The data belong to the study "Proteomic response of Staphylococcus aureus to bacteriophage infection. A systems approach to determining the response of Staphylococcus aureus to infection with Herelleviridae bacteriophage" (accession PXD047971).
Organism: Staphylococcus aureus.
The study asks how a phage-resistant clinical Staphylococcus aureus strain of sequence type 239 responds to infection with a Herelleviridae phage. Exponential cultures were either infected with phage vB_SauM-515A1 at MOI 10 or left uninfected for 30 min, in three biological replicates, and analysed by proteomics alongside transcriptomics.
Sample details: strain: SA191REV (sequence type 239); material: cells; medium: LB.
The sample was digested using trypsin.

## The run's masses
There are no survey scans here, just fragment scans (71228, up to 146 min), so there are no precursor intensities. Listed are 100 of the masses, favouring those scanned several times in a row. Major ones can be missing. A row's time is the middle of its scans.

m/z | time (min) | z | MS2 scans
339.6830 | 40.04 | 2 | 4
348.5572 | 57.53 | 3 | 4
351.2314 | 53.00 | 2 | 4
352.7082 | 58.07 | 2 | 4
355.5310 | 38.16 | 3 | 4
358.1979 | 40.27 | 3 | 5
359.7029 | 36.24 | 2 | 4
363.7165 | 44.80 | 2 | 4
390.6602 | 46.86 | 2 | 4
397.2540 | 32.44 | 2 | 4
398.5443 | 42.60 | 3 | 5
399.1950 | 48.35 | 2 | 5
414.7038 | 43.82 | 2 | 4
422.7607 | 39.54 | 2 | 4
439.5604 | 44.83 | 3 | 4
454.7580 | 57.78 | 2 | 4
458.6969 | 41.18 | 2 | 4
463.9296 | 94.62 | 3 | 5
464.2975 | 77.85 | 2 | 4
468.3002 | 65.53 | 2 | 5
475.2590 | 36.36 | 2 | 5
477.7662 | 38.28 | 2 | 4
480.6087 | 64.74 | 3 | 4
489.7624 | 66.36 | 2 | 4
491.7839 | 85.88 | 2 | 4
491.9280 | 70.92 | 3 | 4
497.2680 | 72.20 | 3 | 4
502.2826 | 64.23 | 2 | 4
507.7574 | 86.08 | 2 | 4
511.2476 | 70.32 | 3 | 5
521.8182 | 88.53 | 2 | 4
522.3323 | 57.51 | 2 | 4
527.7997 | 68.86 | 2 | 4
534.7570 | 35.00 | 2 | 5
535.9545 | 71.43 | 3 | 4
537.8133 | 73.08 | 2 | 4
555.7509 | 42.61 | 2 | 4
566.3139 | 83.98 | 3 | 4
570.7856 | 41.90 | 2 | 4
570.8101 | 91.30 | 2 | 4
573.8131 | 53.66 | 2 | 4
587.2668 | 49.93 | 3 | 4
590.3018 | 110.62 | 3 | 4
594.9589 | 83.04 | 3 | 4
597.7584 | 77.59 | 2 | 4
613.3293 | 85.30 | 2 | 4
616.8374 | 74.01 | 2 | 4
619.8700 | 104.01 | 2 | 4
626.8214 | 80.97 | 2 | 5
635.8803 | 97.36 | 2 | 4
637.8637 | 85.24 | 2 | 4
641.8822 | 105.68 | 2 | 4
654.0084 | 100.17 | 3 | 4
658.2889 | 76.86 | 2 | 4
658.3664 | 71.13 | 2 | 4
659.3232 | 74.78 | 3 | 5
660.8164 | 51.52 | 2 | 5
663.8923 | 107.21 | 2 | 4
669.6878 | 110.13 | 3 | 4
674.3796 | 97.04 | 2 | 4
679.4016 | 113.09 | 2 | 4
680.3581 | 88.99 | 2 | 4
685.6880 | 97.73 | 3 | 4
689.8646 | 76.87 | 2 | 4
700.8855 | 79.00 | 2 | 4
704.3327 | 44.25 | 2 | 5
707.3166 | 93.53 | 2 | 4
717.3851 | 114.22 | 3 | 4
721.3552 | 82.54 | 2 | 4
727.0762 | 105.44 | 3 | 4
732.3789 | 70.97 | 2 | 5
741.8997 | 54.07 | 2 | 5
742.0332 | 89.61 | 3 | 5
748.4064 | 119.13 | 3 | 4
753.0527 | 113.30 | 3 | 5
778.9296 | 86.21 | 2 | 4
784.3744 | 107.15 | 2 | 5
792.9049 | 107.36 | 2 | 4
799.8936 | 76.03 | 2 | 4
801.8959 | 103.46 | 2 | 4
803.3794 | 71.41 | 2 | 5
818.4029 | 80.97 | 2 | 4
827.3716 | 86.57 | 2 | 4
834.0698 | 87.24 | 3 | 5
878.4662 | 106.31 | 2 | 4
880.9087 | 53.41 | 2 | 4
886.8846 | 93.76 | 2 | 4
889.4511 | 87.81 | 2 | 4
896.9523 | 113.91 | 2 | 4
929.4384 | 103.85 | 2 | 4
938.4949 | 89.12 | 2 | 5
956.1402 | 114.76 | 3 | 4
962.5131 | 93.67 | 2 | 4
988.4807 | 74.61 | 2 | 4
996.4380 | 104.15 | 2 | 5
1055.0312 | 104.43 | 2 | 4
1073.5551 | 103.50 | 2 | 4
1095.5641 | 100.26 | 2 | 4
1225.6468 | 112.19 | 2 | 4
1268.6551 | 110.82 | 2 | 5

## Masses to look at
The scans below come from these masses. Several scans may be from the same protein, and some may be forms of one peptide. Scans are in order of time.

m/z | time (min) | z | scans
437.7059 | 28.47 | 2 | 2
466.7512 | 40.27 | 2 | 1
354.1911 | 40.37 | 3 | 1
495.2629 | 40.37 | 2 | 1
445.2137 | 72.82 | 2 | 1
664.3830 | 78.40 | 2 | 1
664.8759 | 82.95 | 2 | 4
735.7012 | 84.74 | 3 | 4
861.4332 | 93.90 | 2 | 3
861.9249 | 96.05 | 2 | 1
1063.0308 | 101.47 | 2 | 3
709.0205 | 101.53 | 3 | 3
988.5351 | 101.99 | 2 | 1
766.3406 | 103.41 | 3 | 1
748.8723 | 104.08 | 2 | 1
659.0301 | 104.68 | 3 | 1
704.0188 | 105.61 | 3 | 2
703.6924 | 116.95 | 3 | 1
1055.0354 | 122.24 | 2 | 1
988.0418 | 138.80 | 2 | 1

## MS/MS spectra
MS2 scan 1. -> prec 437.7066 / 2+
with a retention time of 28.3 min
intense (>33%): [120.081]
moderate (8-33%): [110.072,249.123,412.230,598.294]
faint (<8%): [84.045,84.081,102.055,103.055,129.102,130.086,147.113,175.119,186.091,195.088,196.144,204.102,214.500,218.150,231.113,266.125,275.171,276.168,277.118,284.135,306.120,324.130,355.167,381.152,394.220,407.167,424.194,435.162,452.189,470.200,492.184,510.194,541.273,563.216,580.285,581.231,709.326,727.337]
Marked peaks: 147.113 [y(1)] | 218.150 [y(2)] | 275.171 [y(3)] | 412.230 [y(4)] | 541.273 [y(5)] | 598.294 [y(6)] | 727.337 [y(7)] | 277.118 [b(2)] | 129.102 [y(1)-H2O] | 130.086 [y(1)-NH3] | 394.220 [y(4)-H2O] | 580.285 [y(6)-H2O] | 709.326 [y(7)-H2O] | 355.167 [y(7)-H2O²⁺] | 249.123 [a(2)] | 195.088 [int. HG] | 266.125 [int. HGA] | 306.120 [int. GEH-H2O] | 324.130 [int. GEH] | 381.152 [int. GEHG] | 84.045 [imm. E-H2O] | 84.081 [imm. K-NH3] | 102.055 [imm. E] | 110.072 [imm. H] | 120.081 [imm. F]
Call: FEGEHGAK (confidence 99%)
From: Enolase (eno, O69174)

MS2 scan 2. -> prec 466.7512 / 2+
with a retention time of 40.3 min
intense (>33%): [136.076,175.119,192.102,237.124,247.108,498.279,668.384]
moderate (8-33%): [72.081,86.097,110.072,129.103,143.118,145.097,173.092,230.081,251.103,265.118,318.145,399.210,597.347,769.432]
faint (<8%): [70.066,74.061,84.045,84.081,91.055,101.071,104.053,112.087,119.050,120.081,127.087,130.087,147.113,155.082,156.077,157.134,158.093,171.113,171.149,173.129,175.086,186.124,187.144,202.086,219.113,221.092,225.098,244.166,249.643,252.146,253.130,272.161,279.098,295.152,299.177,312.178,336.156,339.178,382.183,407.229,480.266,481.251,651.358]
Marked peaks: 175.119 [y(1)] | 312.178 [y(2)] | 399.210 [y(3)] | 498.279 [y(4)] | 249.643 [y(4)²⁺] | 597.347 [y(5)] | 299.177 [y(5)²⁺] | 668.384 [y(6)] | 769.432 [y(7)] | 265.118 [b(2)] | 336.156 [b(3)] | 158.093 [y(1)-NH3] | 295.152 [y(2)-NH3] | 382.183 [y(3)-NH3] | 480.266 [y(4)-H2O] | 481.251 [y(4)-NH3] | 651.358 [y(6)-NH3] | 247.108 [b(2)-H2O] | 318.145 [b(3)-H2O] | 237.124 [a(2)] | 143.118 [int. AV-CO] | 145.097 [int. TA-CO] | 155.082 [int. TA-H2O] | 171.113 [int. AV] | 173.092 [int. TA] | 225.098 [int. SH] | 272.161 [int. TAV] | 72.081 [imm. V] | 74.061 [imm. T] | 110.072 [imm. H] | 112.087 [imm. R-NH3] | 136.076 [imm. Y]
Call: YTAVVSHR (confidence 99%)
From: Enolase (eno, O69174)

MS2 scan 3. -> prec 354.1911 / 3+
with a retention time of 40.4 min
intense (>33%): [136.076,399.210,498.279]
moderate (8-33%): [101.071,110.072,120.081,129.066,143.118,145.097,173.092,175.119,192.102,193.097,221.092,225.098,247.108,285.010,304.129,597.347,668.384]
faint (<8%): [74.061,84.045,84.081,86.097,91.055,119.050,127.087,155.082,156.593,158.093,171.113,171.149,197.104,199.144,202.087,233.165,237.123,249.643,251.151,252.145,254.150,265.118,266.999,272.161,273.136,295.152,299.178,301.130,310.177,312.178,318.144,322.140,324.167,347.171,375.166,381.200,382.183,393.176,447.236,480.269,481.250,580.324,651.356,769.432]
Against scan 2, the neutral mass is about 128.06 Da heavier. Recurring here: that scan's y(2), y(3), y(4), y(4)²⁺, y(5), y(5)²⁺, y(6) and y(7). Moved by the same mass: scan 2's b(2) to 393.176 (b(4) here).
Marked peaks: 175.119 [y(1)] | 312.178 [y(2)] | 156.593 [y(2)²⁺] | 399.210 [y(3)] | 498.279 [y(4)] | 249.643 [y(4)²⁺] | 597.347 [y(5)] | 299.178 [y(5)²⁺] | 668.384 [y(6)] | 769.432 [y(7)] | 129.066 [b(2)] | 393.176 [b(4)] | 158.093 [y(1)-NH3] | 295.152 [y(2)-NH3] | 381.200 [y(3)-H2O] | 382.183 [y(3)-NH3] | 480.269 [y(4)-H2O] | 481.250 [y(4)-NH3] | 580.324 [y(5)-NH3] | 651.356 [y(6)-NH3] | 375.166 [b(4)-H2O] | 101.071 [a(2)] | 143.118 [int. AV-CO] | 145.097 [int. TA-CO] | 155.082 [int. TA-H2O] | 171.113 [int. AV] | 171.149 [int. VV-CO] | 173.092 [int. TA] | 193.097 [int. GY-CO] | 197.104 [int. SH-CO] | 199.144 [int. VV] | 221.092 [int. GY] | 225.098 [int. SH] | 237.123 [int. YT-CO] | 247.108 [int. YT-H2O] | 254.150 [int. TAV-H2O] | 265.118 [int. YT] | 272.161 [int. TAV] | 304.129 [int. GYT-H2O] | 322.140 [int. GYT] | 324.167 [int. VSH] | 74.061 [imm. T] | 110.072 [imm. H] | 136.076 [imm. Y]
Call: AGYTAVVSHR (confidence 99%)
From: Enolase (eno, O69174)

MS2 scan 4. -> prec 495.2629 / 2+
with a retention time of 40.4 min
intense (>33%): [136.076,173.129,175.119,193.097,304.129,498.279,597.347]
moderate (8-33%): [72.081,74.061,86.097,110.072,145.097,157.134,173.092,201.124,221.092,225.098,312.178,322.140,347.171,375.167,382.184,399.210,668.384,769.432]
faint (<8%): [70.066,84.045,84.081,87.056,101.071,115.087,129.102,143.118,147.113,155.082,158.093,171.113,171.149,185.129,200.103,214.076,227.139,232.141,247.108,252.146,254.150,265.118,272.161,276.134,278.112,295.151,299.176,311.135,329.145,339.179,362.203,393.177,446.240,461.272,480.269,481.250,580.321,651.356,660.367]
Relative to scan 2, this peptide measures about 57.02 Da heavier. Shared peaks include that scan's y(1), y(2), y(3), y(4), y(5), y(5)²⁺, y(6) and y(7). Shifted by that mass: that scan's b(2) to 322.140 (b(3) here), b(3) to 393.177 (b(4) here).
Marked peaks: 175.119 [y(1)] | 312.178 [y(2)] | 399.210 [y(3)] | 498.279 [y(4)] | 597.347 [y(5)] | 299.176 [y(5)²⁺] | 668.384 [y(6)] | 769.432 [y(7)] | 221.092 [b(2)] | 322.140 [b(3)] | 393.177 [b(4)] | 158.093 [y(1)-NH3] | 295.151 [y(2)-NH3] | 382.184 [y(3)-NH3] | 480.269 [y(4)-H2O] | 481.250 [y(4)-NH3] | 580.321 [y(5)-NH3] | 651.356 [y(6)-NH3] | 304.129 [b(3)-H2O] | 375.167 [b(4)-H2O] | 193.097 [a(2)] | 143.118 [int. AV-CO] | 145.097 [int. TA-CO] | 155.082 [int. TA-H2O] | 171.113 [int. AV] | 173.092 [int. TA] | 225.098 [int. SH] | 247.108 [int. YT-H2O] | 254.150 [int. TAV-H2O] | 265.118 [int. YT] | 272.161 [int. TAV] | 72.081 [imm. V] | 74.061 [imm. T] | 110.072 [imm. H] | 136.076 [imm. Y]
Call: GYTAVVSHR (confidence 99%)
From: Enolase (eno, O69174)

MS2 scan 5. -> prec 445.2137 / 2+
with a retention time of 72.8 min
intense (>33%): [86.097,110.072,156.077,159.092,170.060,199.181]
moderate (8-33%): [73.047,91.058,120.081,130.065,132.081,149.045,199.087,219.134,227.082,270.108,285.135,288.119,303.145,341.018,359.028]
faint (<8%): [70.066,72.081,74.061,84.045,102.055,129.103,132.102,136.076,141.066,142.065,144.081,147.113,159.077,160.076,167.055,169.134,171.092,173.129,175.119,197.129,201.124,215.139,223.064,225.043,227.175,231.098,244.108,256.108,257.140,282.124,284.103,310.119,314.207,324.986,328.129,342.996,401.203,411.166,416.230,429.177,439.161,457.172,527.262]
Marked peaks: 156.077 [y(1)] | 303.145 [y(2)] | 416.230 [y(3)] | 244.108 [b(2)] | 285.135 [y(2)-H2O] | 527.262 [y(4)-H2O] | 141.066 [int. GT-H2O] | 159.077 [int. GT] | 231.098 [int. TE] | 270.108 [int. GTE-H2O] | 288.119 [int. GTE] | 401.203 [int. GTEI] | 74.061 [imm. T] | 84.045 [imm. E-H2O] | 86.097 [imm. L/I] | 102.055 [imm. E] | 110.072 [imm. H] | 120.081 [imm. F] | 159.092 [imm. W]
Call: WGTEIFH (confidence 85%)
From: Enolase (eno, O69174)

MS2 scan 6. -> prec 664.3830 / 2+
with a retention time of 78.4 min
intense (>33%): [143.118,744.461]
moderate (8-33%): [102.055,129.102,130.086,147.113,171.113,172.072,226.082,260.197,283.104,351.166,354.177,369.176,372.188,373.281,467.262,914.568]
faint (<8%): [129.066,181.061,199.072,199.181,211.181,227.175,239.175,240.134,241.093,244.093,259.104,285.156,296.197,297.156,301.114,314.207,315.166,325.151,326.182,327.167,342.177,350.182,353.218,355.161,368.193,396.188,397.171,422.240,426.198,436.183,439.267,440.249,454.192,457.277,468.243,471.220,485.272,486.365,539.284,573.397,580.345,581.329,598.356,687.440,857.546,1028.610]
Marked peaks: 147.113 [y(1)] | 260.197 [y(2)] | 373.281 [y(3)] | 486.365 [y(4)] | 573.397 [y(5)] | 687.440 [y(6)] | 744.461 [y(7)] | 857.546 [y(8)] | 914.568 [y(9)] | 1028.610 [y(10)] | 171.113 [b(2)] | 471.220 [b(5)] | 129.102 [y(1)-H2O] | 130.086 [y(1)-NH3] | 396.188 [b(4)-H2O] | 397.171 [b(4)-NH3] | 454.192 [b(5)-NH3] | 143.118 [a(2)] | 172.072 [int. NG] | 199.181 [int. IL-CO] | 226.082 [int. EN-H2O] | 227.175 [int. IL] | 241.093 [int. GNS-H2O] | 244.093 [int. EN] | 259.104 [int. GNS] | 283.104 [int. ENG-H2O] | 285.156 [int. NGI] | 296.197 [int. SIL-H2O] | 297.156 [int. NSI-H2O] | 301.114 [int. ENG] | 314.207 [int. SIL] | 315.166 [int. NSI] | 342.177 [int. NGIG] | 372.188 [int. IGNS] | 102.055 [imm. E]
Call: GIENGIGNSILIK (confidence 99%)
From: Enolase (eno, O69174)

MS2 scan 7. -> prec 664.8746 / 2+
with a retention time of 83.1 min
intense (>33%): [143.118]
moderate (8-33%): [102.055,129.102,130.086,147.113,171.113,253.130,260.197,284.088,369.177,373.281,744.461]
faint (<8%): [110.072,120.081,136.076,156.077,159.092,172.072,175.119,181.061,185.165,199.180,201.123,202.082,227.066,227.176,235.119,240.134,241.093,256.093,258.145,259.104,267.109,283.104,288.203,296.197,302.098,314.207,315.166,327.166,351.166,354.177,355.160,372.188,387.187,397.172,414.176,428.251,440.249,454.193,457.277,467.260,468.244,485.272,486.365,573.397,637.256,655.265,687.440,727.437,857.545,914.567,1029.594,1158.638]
Against scan 6, this peptide measures about 0.98 Da heavier. Shared peaks include that scan's y(2), y(3), y(4), y(5), y(6), y(7), y(8) and y(9). Shifted by that mass: scan 6's y(10) to 1029.594.
Marked peaks: 147.113 [y(1)] | 260.197 [y(2)] | 373.281 [y(3)] | 486.365 [y(4)] | 573.397 [y(5)] | 687.440 [y(6)] | 744.461 [y(7)] | 857.545 [y(8)] | 914.567 [y(9)] | 1029.594 [y(10)] | 1158.638 [y(11)] | 171.113 [b(2)] | 129.102 [y(1)-H2O] | 130.086 [y(1)-NH3] | 727.437 [y(7)-NH3] | 397.172 [b(4)-H2O] | 454.193 [b(5)-H2O] | 143.118 [a(2)] | 172.072 [int. GN] | 199.180 [int. IL-CO] | 201.123 [int. SI] | 202.082 [int. NS] | 227.176 [int. IL] | 241.093 [int. GNS-H2O] | 259.104 [int. GNS] | 284.088 [int. EN(+0.98)G-H2O] | 296.197 [int. SIL-H2O] | 302.098 [int. EN(+0.98)G] | 314.207 [int. SIL] | 315.166 [int. NSI] | 372.188 [int. IGNS] | 428.251 [int. NSIL] | 102.055 [imm. E]
Call: GIEN(+0.98)GIGNSILIK (confidence 99%)
From: Enolase (eno, O69174)

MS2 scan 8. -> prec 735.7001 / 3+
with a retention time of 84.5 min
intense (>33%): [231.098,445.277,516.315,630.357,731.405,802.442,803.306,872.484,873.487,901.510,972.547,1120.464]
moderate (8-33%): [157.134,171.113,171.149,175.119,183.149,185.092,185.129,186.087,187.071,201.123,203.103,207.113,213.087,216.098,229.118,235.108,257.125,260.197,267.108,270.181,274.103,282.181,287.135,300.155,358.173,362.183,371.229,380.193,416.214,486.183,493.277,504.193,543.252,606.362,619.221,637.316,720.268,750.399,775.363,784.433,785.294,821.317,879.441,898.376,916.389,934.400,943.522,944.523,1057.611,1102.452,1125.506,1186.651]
Marked peaks: 260.197 [y(2)] | 445.277 [y(4)] | 516.315 [y(5)] | 630.357 [y(6)] | 731.405 [y(7)] | 802.442 [y(8)] | 901.510 [y(9)] | 972.547 [y(10)] | 274.103 [b(3)] | 504.193 [b(5)] | 619.221 [b(6)] | 720.268 [b(7)] | 821.317 [b(8)] | 934.400 [b(9)] | 1120.464 [b(11)] | 371.229 [y(3)-NH3] | 784.433 [y(8)-H2O] | 486.183 [b(5)-H2O] | 803.306 [b(8)-H2O] | 916.389 [b(9)-H2O] | 1102.452 [b(11)-H2O] | 157.134 [int. IA-CO] | 171.113 [int. AV] | 185.092 [int. TT-H2O] | 185.129 [int. IA] | 186.087 [int. NA] | 187.071 [int. GE] | 201.123 [int. DI-CO] | 203.103 [int. TT] | 213.087 [int. ET-H2O] | 216.098 [int. TN] | 229.118 [int. DI] | 231.098 [int. ET] | 257.125 [int. AGQ] | 287.135 [int. ATN] | 300.155 [int. IAD] | 358.173 [int. ATNA]
Call: SGETEDTTIADIAVATNAGQIK (confidence 99%)
From: Enolase (eno, O69174)

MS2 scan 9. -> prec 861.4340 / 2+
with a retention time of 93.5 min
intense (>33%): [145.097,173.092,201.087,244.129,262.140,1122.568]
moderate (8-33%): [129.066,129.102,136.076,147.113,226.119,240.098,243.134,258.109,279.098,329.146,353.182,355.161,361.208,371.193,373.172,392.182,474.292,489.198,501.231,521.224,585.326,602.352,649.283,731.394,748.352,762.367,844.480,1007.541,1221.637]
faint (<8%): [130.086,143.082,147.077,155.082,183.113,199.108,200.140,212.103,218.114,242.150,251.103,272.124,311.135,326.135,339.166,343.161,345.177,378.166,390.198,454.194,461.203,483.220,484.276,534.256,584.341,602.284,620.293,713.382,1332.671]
Marked peaks: 147.113 [y(1)] | 262.140 [y(2)] | 361.208 [y(3)] | 474.292 [y(4)] | 602.352 [y(5)] | 731.394 [y(6)] | 844.480 [y(7)] | 1007.541 [y(8)] | 1122.568 [y(9)] | 1221.637 [y(10)] | 173.092 [b(2)] | 244.129 [b(3)] | 373.172 [b(4)] | 501.231 [b(5)] | 129.102 [y(1)-H2O] | 130.086 [y(1)-NH3] | 584.341 [y(5)-H2O] | 585.326 [y(5)-NH3] | 713.382 [y(6)-H2O] | 1332.671 [y(11)-NH3] | 155.082 [b(2)-H2O] | 226.119 [b(3)-H2O] | 355.161 [b(4)-H2O] | 483.220 [b(5)-H2O] | 145.097 [a(2)] | 345.177 [a(4)] | 143.082 [int. AA] | 201.087 [int. AE] | 240.098 [int. EQ-H2O] | 242.150 [int. QL] | 243.134 [int. LE] | 251.103 [int. DY-CO] | 258.109 [int. EQ] | 272.124 [int. AAE] | 279.098 [int. DY] | 311.135 [int. AEQ-H2O] | 329.146 [int. AEQ] | 343.161 [int. QVD] | 353.182 [int. LEQ-H2O] | 371.193 [int. LEQ] | 378.166 [int. VDY] | 392.182 [int. DYL] | 484.276 [int. LEQL] | 521.224 [int. DYLE] | 534.256 [int. YLEQ] | 136.076 [imm. Y]
Call: TAAEQVDYLEQLVDK (confidence 99%)
From: Enolase (eno, O69174)

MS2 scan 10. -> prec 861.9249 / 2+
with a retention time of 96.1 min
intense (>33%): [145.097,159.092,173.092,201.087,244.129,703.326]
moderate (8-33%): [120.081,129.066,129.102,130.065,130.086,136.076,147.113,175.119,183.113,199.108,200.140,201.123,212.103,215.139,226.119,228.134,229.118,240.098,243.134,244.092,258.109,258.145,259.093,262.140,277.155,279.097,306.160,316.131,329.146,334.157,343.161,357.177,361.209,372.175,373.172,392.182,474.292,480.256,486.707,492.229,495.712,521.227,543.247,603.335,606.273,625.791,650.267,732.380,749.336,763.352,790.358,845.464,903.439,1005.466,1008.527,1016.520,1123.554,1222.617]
Relative to scan 9, the neutral mass is about 0.98 Da heavier. Shared peaks include scan 9's b(2), b(3), b(4), y(1), y(2), y(3) and y(4). Shifted by that mass: that scan's y(5) to 603.335, y(6) to 732.380, y(7) to 845.464, y(8) to 1008.527, y(9) to 1123.554.
Marked peaks: 147.113 [y(1)] | 262.140 [y(2)] | 361.209 [y(3)] | 474.292 [y(4)] | 603.335 [y(5)] | 732.380 [y(6)] | 845.464 [y(7)] | 1008.527 [y(8)] | 1123.554 [y(9)] | 1222.617 [y(10)] | 173.092 [b(2)] | 244.129 [b(3)] | 373.172 [b(4)] | 129.102 [y(1)-H2O] | 130.086 [y(1)-NH3] | 226.119 [b(3)-H2O] | 145.097 [a(2)] | 329.146 [int. AEQ] | 343.161 [int. QVD] | 357.177 [int. EQV] | 372.175 [int. LEQ(+0.98)] | 392.182 [int. DYL] | 521.227 [int. DYLE] | 136.076 [imm. Y]
Call: TAAEQVDYLEQ(+0.98)LVDK (confidence 99%)
From: Enolase (eno, O69174)

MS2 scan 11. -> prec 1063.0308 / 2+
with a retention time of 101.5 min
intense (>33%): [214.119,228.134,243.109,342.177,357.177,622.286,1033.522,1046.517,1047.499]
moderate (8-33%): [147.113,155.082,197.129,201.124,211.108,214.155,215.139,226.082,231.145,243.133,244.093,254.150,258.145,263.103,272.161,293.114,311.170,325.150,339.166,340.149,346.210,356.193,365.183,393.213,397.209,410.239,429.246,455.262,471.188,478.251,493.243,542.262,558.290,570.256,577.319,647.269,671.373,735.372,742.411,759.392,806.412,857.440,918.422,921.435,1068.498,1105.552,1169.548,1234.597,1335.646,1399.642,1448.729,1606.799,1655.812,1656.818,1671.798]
Marked peaks: 147.113 [y(1)] | 346.210 [y(3)] | 493.243 [y(4)] | 622.286 [y(5)] | 735.372 [y(6)] | 806.412 [y(7)] | 921.435 [y(8)] | 1068.498 [y(9)] | 1169.548 [y(10)] | 1399.642 [y(12)] | 214.119 [b(2)] | 342.177 [b(3)] | 455.262 [b(4)] | 258.145 [y(2)-NH3] | 429.246 [y(4)-CH4SO] | 558.290 [y(5)-CH4SO] | 671.373 [y(6)-CH4SO] | 742.411 [y(7)-CH4SO] | 857.440 [y(8)-CH4SO] | 1105.552 [y(10)-CH4SO] | 1234.597 [y(11)-CH4SO] | 1335.646 [y(12)-CH4SO] | 1448.729 [y(13)-CH4SO] | 1606.799 [y(15)-CH4SO] | 325.150 [b(3)-NH3] | 254.150 [int. IGT-H2O] | 272.161 [int. IGT] | 356.193 [int. NQI]
Call: VNQIGTLTETFDAIEM(+15.99)AQK (confidence 99%)
From: Enolase (eno, O69174)

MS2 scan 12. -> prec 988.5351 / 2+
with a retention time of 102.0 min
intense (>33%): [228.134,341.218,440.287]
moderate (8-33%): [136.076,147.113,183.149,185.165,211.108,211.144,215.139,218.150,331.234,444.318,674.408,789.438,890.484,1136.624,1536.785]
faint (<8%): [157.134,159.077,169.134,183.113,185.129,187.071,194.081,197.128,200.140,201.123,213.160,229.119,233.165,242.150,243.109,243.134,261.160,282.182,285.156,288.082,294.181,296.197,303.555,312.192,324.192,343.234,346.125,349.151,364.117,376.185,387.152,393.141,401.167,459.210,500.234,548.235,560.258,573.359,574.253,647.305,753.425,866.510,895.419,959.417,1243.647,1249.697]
Marked peaks: 147.113 [y(1)] | 218.150 [y(2)] | 331.234 [y(3)] | 444.318 [y(4)] | 573.359 [y(5)] | 674.408 [y(6)] | 789.438 [y(7)] | 890.484 [y(8)] | 1136.624 [y(10)] | 1249.697 [y(11)] | 1536.785 [y(14)] | 228.134 [b(2)] | 341.218 [b(3)] | 440.287 [b(4)] | 201.123 [y(2)-NH3] | 211.108 [b(2)-NH3] | 324.192 [b(3)-NH3] | 200.140 [a(2)] | 157.134 [int. LA-CO] | 185.129 [int. LA] | 185.165 [int. LV-CO] | 213.160 [int. LV] | 215.139 [int. EI-CO] | 229.119 [int. DL] | 233.165 [int. LF-CO] | 242.150 [int. QL] | 243.134 [int. EI] | 261.160 [int. LF] | 288.082 [int. GDD] | 346.125 [int. N(+0.98)TE] | 376.185 [int. DLF] | 387.152 [int. VGDD] | 401.167 [int. GDDL] | 459.210 [int. N(+0.98)TEI]
Call: VQLVGDDLFVTN(+0.98)TEILAK (confidence 99%)
From: Enolase (eno, O69174)

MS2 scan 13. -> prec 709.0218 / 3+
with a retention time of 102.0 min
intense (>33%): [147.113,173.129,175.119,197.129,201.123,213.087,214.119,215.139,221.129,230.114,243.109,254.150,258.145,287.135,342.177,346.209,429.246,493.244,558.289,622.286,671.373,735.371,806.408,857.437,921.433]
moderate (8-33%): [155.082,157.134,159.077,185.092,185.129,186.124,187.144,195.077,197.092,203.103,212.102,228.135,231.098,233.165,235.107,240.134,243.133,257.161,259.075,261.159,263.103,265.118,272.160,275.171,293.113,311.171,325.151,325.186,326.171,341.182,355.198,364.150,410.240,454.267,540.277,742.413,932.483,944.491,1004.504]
The same neutral mass as scan 11, in a different charge state. Shared peaks include that scan's b(3), y(1), y(3), y(4), y(5), y(6), y(7) and y(8).
Marked peaks: 147.113 [y(1)] | 275.171 [y(2)] | 346.209 [y(3)] | 493.244 [y(4)] | 622.286 [y(5)] | 735.371 [y(6)] | 806.408 [y(7)] | 921.433 [y(8)] | 214.119 [b(2)] | 342.177 [b(3)] | 257.161 [y(2)-H2O] | 258.145 [y(2)-NH3] | 429.246 [y(4)-CH4SO] | 558.289 [y(5)-CH4SO] | 671.373 [y(6)-CH4SO] | 742.413 [y(7)-CH4SO] | 857.437 [y(8)-CH4SO] | 1004.504 [y(9)-CH4SO] | 197.092 [b(2)-NH3] | 325.151 [b(3)-NH3] | 186.124 [a(2)] | 254.150 [int. IGT-H2O] | 272.160 [int. IGT] | 364.150 [int. TFD]
Call: VNQIGTLTETFDAIEM(+15.99)AQK (confidence 99%)
From: Enolase (eno, O69174)

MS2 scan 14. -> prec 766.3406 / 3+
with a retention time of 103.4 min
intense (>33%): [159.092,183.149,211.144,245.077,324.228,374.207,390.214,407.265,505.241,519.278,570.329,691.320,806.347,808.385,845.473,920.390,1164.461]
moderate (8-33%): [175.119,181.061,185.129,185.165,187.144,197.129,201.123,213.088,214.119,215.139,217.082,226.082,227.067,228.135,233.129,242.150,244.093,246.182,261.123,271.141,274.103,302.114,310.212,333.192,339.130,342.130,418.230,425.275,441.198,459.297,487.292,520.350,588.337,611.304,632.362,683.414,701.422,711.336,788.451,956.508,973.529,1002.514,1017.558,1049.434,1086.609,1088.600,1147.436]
Marked peaks: 333.192 [y(2)] | 390.214 [y(3)] | 505.241 [y(4)] | 691.320 [y(5)] | 806.347 [y(6)] | 920.390 [y(7)] | 1049.434 [y(8)] | 1164.461 [y(9)] | 261.123 [b(2)] | 374.207 [b(3)] | 487.292 [b(4)] | 588.337 [b(5)] | 701.422 [b(6)] | 1002.514 [b(9)] | 1147.436 [y(9)-NH3] | 570.329 [b(5)-H2O] | 683.414 [b(6)-H2O] | 233.129 [a(2)] | 459.297 [a(4)] | 324.228 [int. PII] | 425.275 [int. PIIT] | 159.092 [imm. W]
Call: YPIITIEDGMDENDWDGWK (confidence 99%)
From: Enolase (eno, O69174)

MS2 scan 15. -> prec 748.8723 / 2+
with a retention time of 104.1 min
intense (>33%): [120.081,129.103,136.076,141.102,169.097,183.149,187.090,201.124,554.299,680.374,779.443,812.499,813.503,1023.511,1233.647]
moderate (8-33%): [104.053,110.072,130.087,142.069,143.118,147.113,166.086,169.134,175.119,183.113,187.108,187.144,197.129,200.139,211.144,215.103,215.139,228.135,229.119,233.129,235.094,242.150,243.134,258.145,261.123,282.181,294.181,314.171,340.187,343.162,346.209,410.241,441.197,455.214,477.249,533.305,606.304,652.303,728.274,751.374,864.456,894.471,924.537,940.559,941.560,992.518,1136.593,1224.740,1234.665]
Marked peaks: 147.113 [y(1)] | 346.209 [y(3)] | 477.249 [y(4)] | 215.139 [b(2)] | 129.103 [y(1)-H2O] | 130.087 [y(1)-NH3] | 258.145 [y(2)-NH3] | 197.129 [b(2)-H2O] | 187.144 [a(2)] | 104.053 [imm. M] | 120.081 [imm. F]
Call: LTETFDAIEMAQK (confidence 60%)
From: Enolase (eno, O69174), if the peptide is right

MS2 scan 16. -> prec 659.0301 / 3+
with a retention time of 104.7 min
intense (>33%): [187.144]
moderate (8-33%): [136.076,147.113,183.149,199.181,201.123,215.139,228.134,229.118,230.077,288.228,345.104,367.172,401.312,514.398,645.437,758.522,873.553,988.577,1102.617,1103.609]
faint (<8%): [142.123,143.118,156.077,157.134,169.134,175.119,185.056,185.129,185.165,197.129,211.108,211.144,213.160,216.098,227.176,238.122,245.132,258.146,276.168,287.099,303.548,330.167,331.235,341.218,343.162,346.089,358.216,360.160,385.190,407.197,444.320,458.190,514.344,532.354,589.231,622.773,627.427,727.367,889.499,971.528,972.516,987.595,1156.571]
Against scan 12, the neutral mass is about 0.99 Da lighter. The peaks in common include that scan's b(2), b(3), y(1), y(3) and y(4). Moved by the same mass: that scan's y(8) to 889.499.
Marked peaks: 147.113 [y(1)] | 331.235 [y(3)] | 444.320 [y(4)] | 889.499 [y(8)] | 988.577 [y(9)] | 228.134 [b(2)] | 341.218 [b(3)] | 727.367 [b(7)] | 201.123 [y(2)-NH3] | 211.108 [b(2)-NH3]
Call: VQLVGDDLFVTNTEILAK (confidence 90%)
From: Enolase (eno, O69174)

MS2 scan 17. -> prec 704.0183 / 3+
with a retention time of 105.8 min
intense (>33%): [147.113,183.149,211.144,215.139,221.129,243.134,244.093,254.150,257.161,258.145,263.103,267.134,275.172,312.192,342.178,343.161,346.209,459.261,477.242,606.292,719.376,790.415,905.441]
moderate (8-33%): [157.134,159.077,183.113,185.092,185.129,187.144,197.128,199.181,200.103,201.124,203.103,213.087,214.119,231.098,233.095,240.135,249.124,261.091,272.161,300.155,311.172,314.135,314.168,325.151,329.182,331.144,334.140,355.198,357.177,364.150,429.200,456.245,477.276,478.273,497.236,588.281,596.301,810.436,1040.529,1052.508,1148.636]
Against scan 13, this peptide measures about 15.01 Da lighter. Shared peaks include that scan's b(2), y(1), y(2) and y(3).
Marked peaks: 147.113 [y(1)] | 275.172 [y(2)] | 346.209 [y(3)] | 606.292 [y(5)] | 719.376 [y(6)] | 790.415 [y(7)] | 905.441 [y(8)] | 1052.508 [y(9)] | 214.119 [b(2)] | 343.161 [b(3)] | 456.245 [b(4)] | 257.161 [y(2)-H2O] | 258.145 [y(2)-NH3] | 329.182 [y(3)-NH3] | 588.281 [y(5)-H2O] | 325.151 [b(3)-H2O] | 596.301 [b(6)-H2O] | 810.436 [b(8)-H2O] | 1040.529 [b(10)-H2O] | 254.150 [int. IGT-H2O] | 272.161 [int. IGT] | 300.155 [int. Q(+0.98)IG] | 331.144 [int. MAQ] | 334.140 [int. FDA] | 357.177 [int. NQ(+0.98)I] | 364.150 [int. TFD] | 429.200 [int. DAIE]
Call: VNQ(+0.98)IGTLTETFDAIEMAQK (confidence 55%); or VN(+0.98)QIGTLTETFDAIEMAQK (confidence 40%)
The peaks do not settle the modification site.
From: Enolase (eno, O69174)

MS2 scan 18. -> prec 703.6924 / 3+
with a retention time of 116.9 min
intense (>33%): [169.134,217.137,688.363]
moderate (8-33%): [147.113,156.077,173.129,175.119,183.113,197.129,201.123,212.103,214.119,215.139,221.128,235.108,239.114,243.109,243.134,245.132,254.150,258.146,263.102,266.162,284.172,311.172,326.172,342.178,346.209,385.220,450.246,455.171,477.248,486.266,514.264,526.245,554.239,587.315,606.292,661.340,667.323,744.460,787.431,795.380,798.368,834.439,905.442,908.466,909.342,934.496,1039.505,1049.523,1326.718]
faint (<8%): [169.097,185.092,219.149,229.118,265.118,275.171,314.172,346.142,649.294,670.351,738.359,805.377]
Against scan 13, the neutral mass is about 15.99 Da lighter. Recurring here: scan 13's b(2), b(3), y(1), y(2) and y(3). Moved by the same mass: scan 13's y(4) to 477.248, y(5) to 606.292, y(8) to 905.442.
Marked peaks: 147.113 [y(1)] | 275.171 [y(2)] | 346.209 [y(3)] | 477.248 [y(4)] | 606.292 [y(5)] | 905.442 [y(8)] | 214.119 [b(2)] | 342.178 [b(3)] | 258.146 [y(2)-NH3]
Call: VNQIGTLTETFDAIEMAQK (confidence 90%)
From: Enolase (eno, O69174)

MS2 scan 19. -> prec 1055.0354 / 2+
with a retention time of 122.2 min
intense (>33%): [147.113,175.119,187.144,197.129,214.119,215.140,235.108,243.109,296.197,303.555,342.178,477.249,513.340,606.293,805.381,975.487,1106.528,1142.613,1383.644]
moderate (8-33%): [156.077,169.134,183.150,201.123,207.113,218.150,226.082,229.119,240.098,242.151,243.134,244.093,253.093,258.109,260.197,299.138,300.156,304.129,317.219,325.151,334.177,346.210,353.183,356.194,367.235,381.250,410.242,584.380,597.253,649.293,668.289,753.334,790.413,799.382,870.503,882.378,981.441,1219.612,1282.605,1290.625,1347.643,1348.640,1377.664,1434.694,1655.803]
The same neutral mass as scan 18, at another charge, but 5 min later. The peaks in common include scan 18's b(2), b(3), y(1), y(3), y(4) and y(5).
Marked peaks: 147.113 [y(1)] | 346.210 [y(3)] | 477.249 [y(4)] | 606.293 [y(5)] | 790.413 [y(7)] | 1282.605 [y(11)] | 1383.644 [y(12)] | 214.119 [b(2)] | 342.178 [b(3)] | 325.151 [b(3)-NH3] | 300.156 [int. DAI] | 356.194 [int. NQI]
Call: VNQIGTLTETFDAIEMAQK (confidence 98%)
From: Enolase (eno, O69174)

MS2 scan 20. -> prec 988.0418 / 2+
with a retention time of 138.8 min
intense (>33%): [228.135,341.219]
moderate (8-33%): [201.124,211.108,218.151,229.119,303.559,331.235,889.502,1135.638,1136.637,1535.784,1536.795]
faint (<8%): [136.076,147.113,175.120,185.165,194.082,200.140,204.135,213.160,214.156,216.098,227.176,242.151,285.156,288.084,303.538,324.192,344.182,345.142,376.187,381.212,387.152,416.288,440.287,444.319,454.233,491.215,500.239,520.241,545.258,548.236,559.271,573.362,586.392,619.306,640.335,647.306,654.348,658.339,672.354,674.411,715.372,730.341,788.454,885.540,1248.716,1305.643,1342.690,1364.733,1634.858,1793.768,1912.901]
Same neutral mass as scan 16, at another charge, but 34 min later. The peaks in common include that scan's b(2), b(3), y(1), y(3), y(4) and y(8).
Marked peaks: 147.113 [y(1)] | 218.151 [y(2)] | 331.235 [y(3)] | 444.319 [y(4)] | 573.362 [y(5)] | 674.411 [y(6)] | 788.454 [y(7)] | 889.502 [y(8)] | 1135.638 [y(10)] | 1248.716 [y(11)] | 1535.784 [y(14)] | 1634.858 [y(15)] | 228.135 [b(2)] | 341.219 [b(3)] | 440.287 [b(4)] | 201.124 [y(2)-NH3] | 211.108 [b(2)-NH3] | 324.192 [b(3)-NH3] | 200.140 [a(2)] | 185.165 [int. LV-CO] | 213.160 [int. LV] | 214.156 [int. QL-CO] | 216.098 [int. TN] | 227.176 [int. IL] | 229.119 [int. DL] | 242.151 [int. QL] | 288.084 [int. GDD] | 344.182 [int. TEI] | 345.142 [int. NTE] | 376.187 [int. DLF] | 387.152 [int. VGDD] | 491.215 [int. DDLF] | 1136.637 [y(10) 13C] | 1536.795 [y(14) 13C]
Call: VQLVGDDLFVTNTEILAK (confidence 99%)
From: Enolase (eno, O69174)

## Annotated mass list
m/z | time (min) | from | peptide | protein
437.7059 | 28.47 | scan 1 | FEGEHGAK | eno
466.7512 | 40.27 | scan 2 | YTAVVSHR | eno
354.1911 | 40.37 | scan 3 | AGYTAVVSHR | eno
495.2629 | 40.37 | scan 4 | GYTAVVSHR | eno
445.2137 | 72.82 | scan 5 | WGTEIFH | eno
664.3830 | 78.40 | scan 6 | GIENGIGNSILIK | eno
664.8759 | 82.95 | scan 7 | GIEN(+0.98)GIGNSILIK | eno
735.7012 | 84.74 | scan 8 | SGETEDTTIADIAVATNAGQIK | eno
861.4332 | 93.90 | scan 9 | TAAEQVDYLEQLVDK | eno
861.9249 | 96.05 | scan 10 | TAAEQVDYLEQ(+0.98)LVDK | eno
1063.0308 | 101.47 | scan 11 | VNQIGTLTETFDAIEM(+15.99)AQK | eno
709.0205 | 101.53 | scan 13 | VNQIGTLTETFDAIEM(+15.99)AQK | eno
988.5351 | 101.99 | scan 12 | VQLVGDDLFVTN(+0.98)TEILAK | eno
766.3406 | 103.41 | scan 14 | YPIITIEDGMDENDWDGWK | eno
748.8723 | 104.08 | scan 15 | LTETFDAIEMAQK (uncertain) | eno, if the peptide is right
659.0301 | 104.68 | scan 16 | VQLVGDDLFVTNTEILAK | eno
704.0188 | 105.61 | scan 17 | VNQ(+0.98)IGTLTETFDAIEMAQK (site uncertain) | eno
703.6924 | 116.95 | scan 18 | VNQIGTLTETFDAIEMAQK | eno
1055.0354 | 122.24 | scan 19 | VNQIGTLTETFDAIEMAQK | eno
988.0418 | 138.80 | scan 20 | VQLVGDDLFVTNTEILAK | eno

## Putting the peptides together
- Scans 1, 2, 3, 4, 5, 6, 7, 8, 9, 10, 11, 12, 13, 14, 16, 17, 18, 19 and 20: 11 peptides of Enolase (eno, O69174). These scans cover residues 183-189, 261-268, 270-303 and 313-394 of its 434 residues. Scan 15 may belong here too.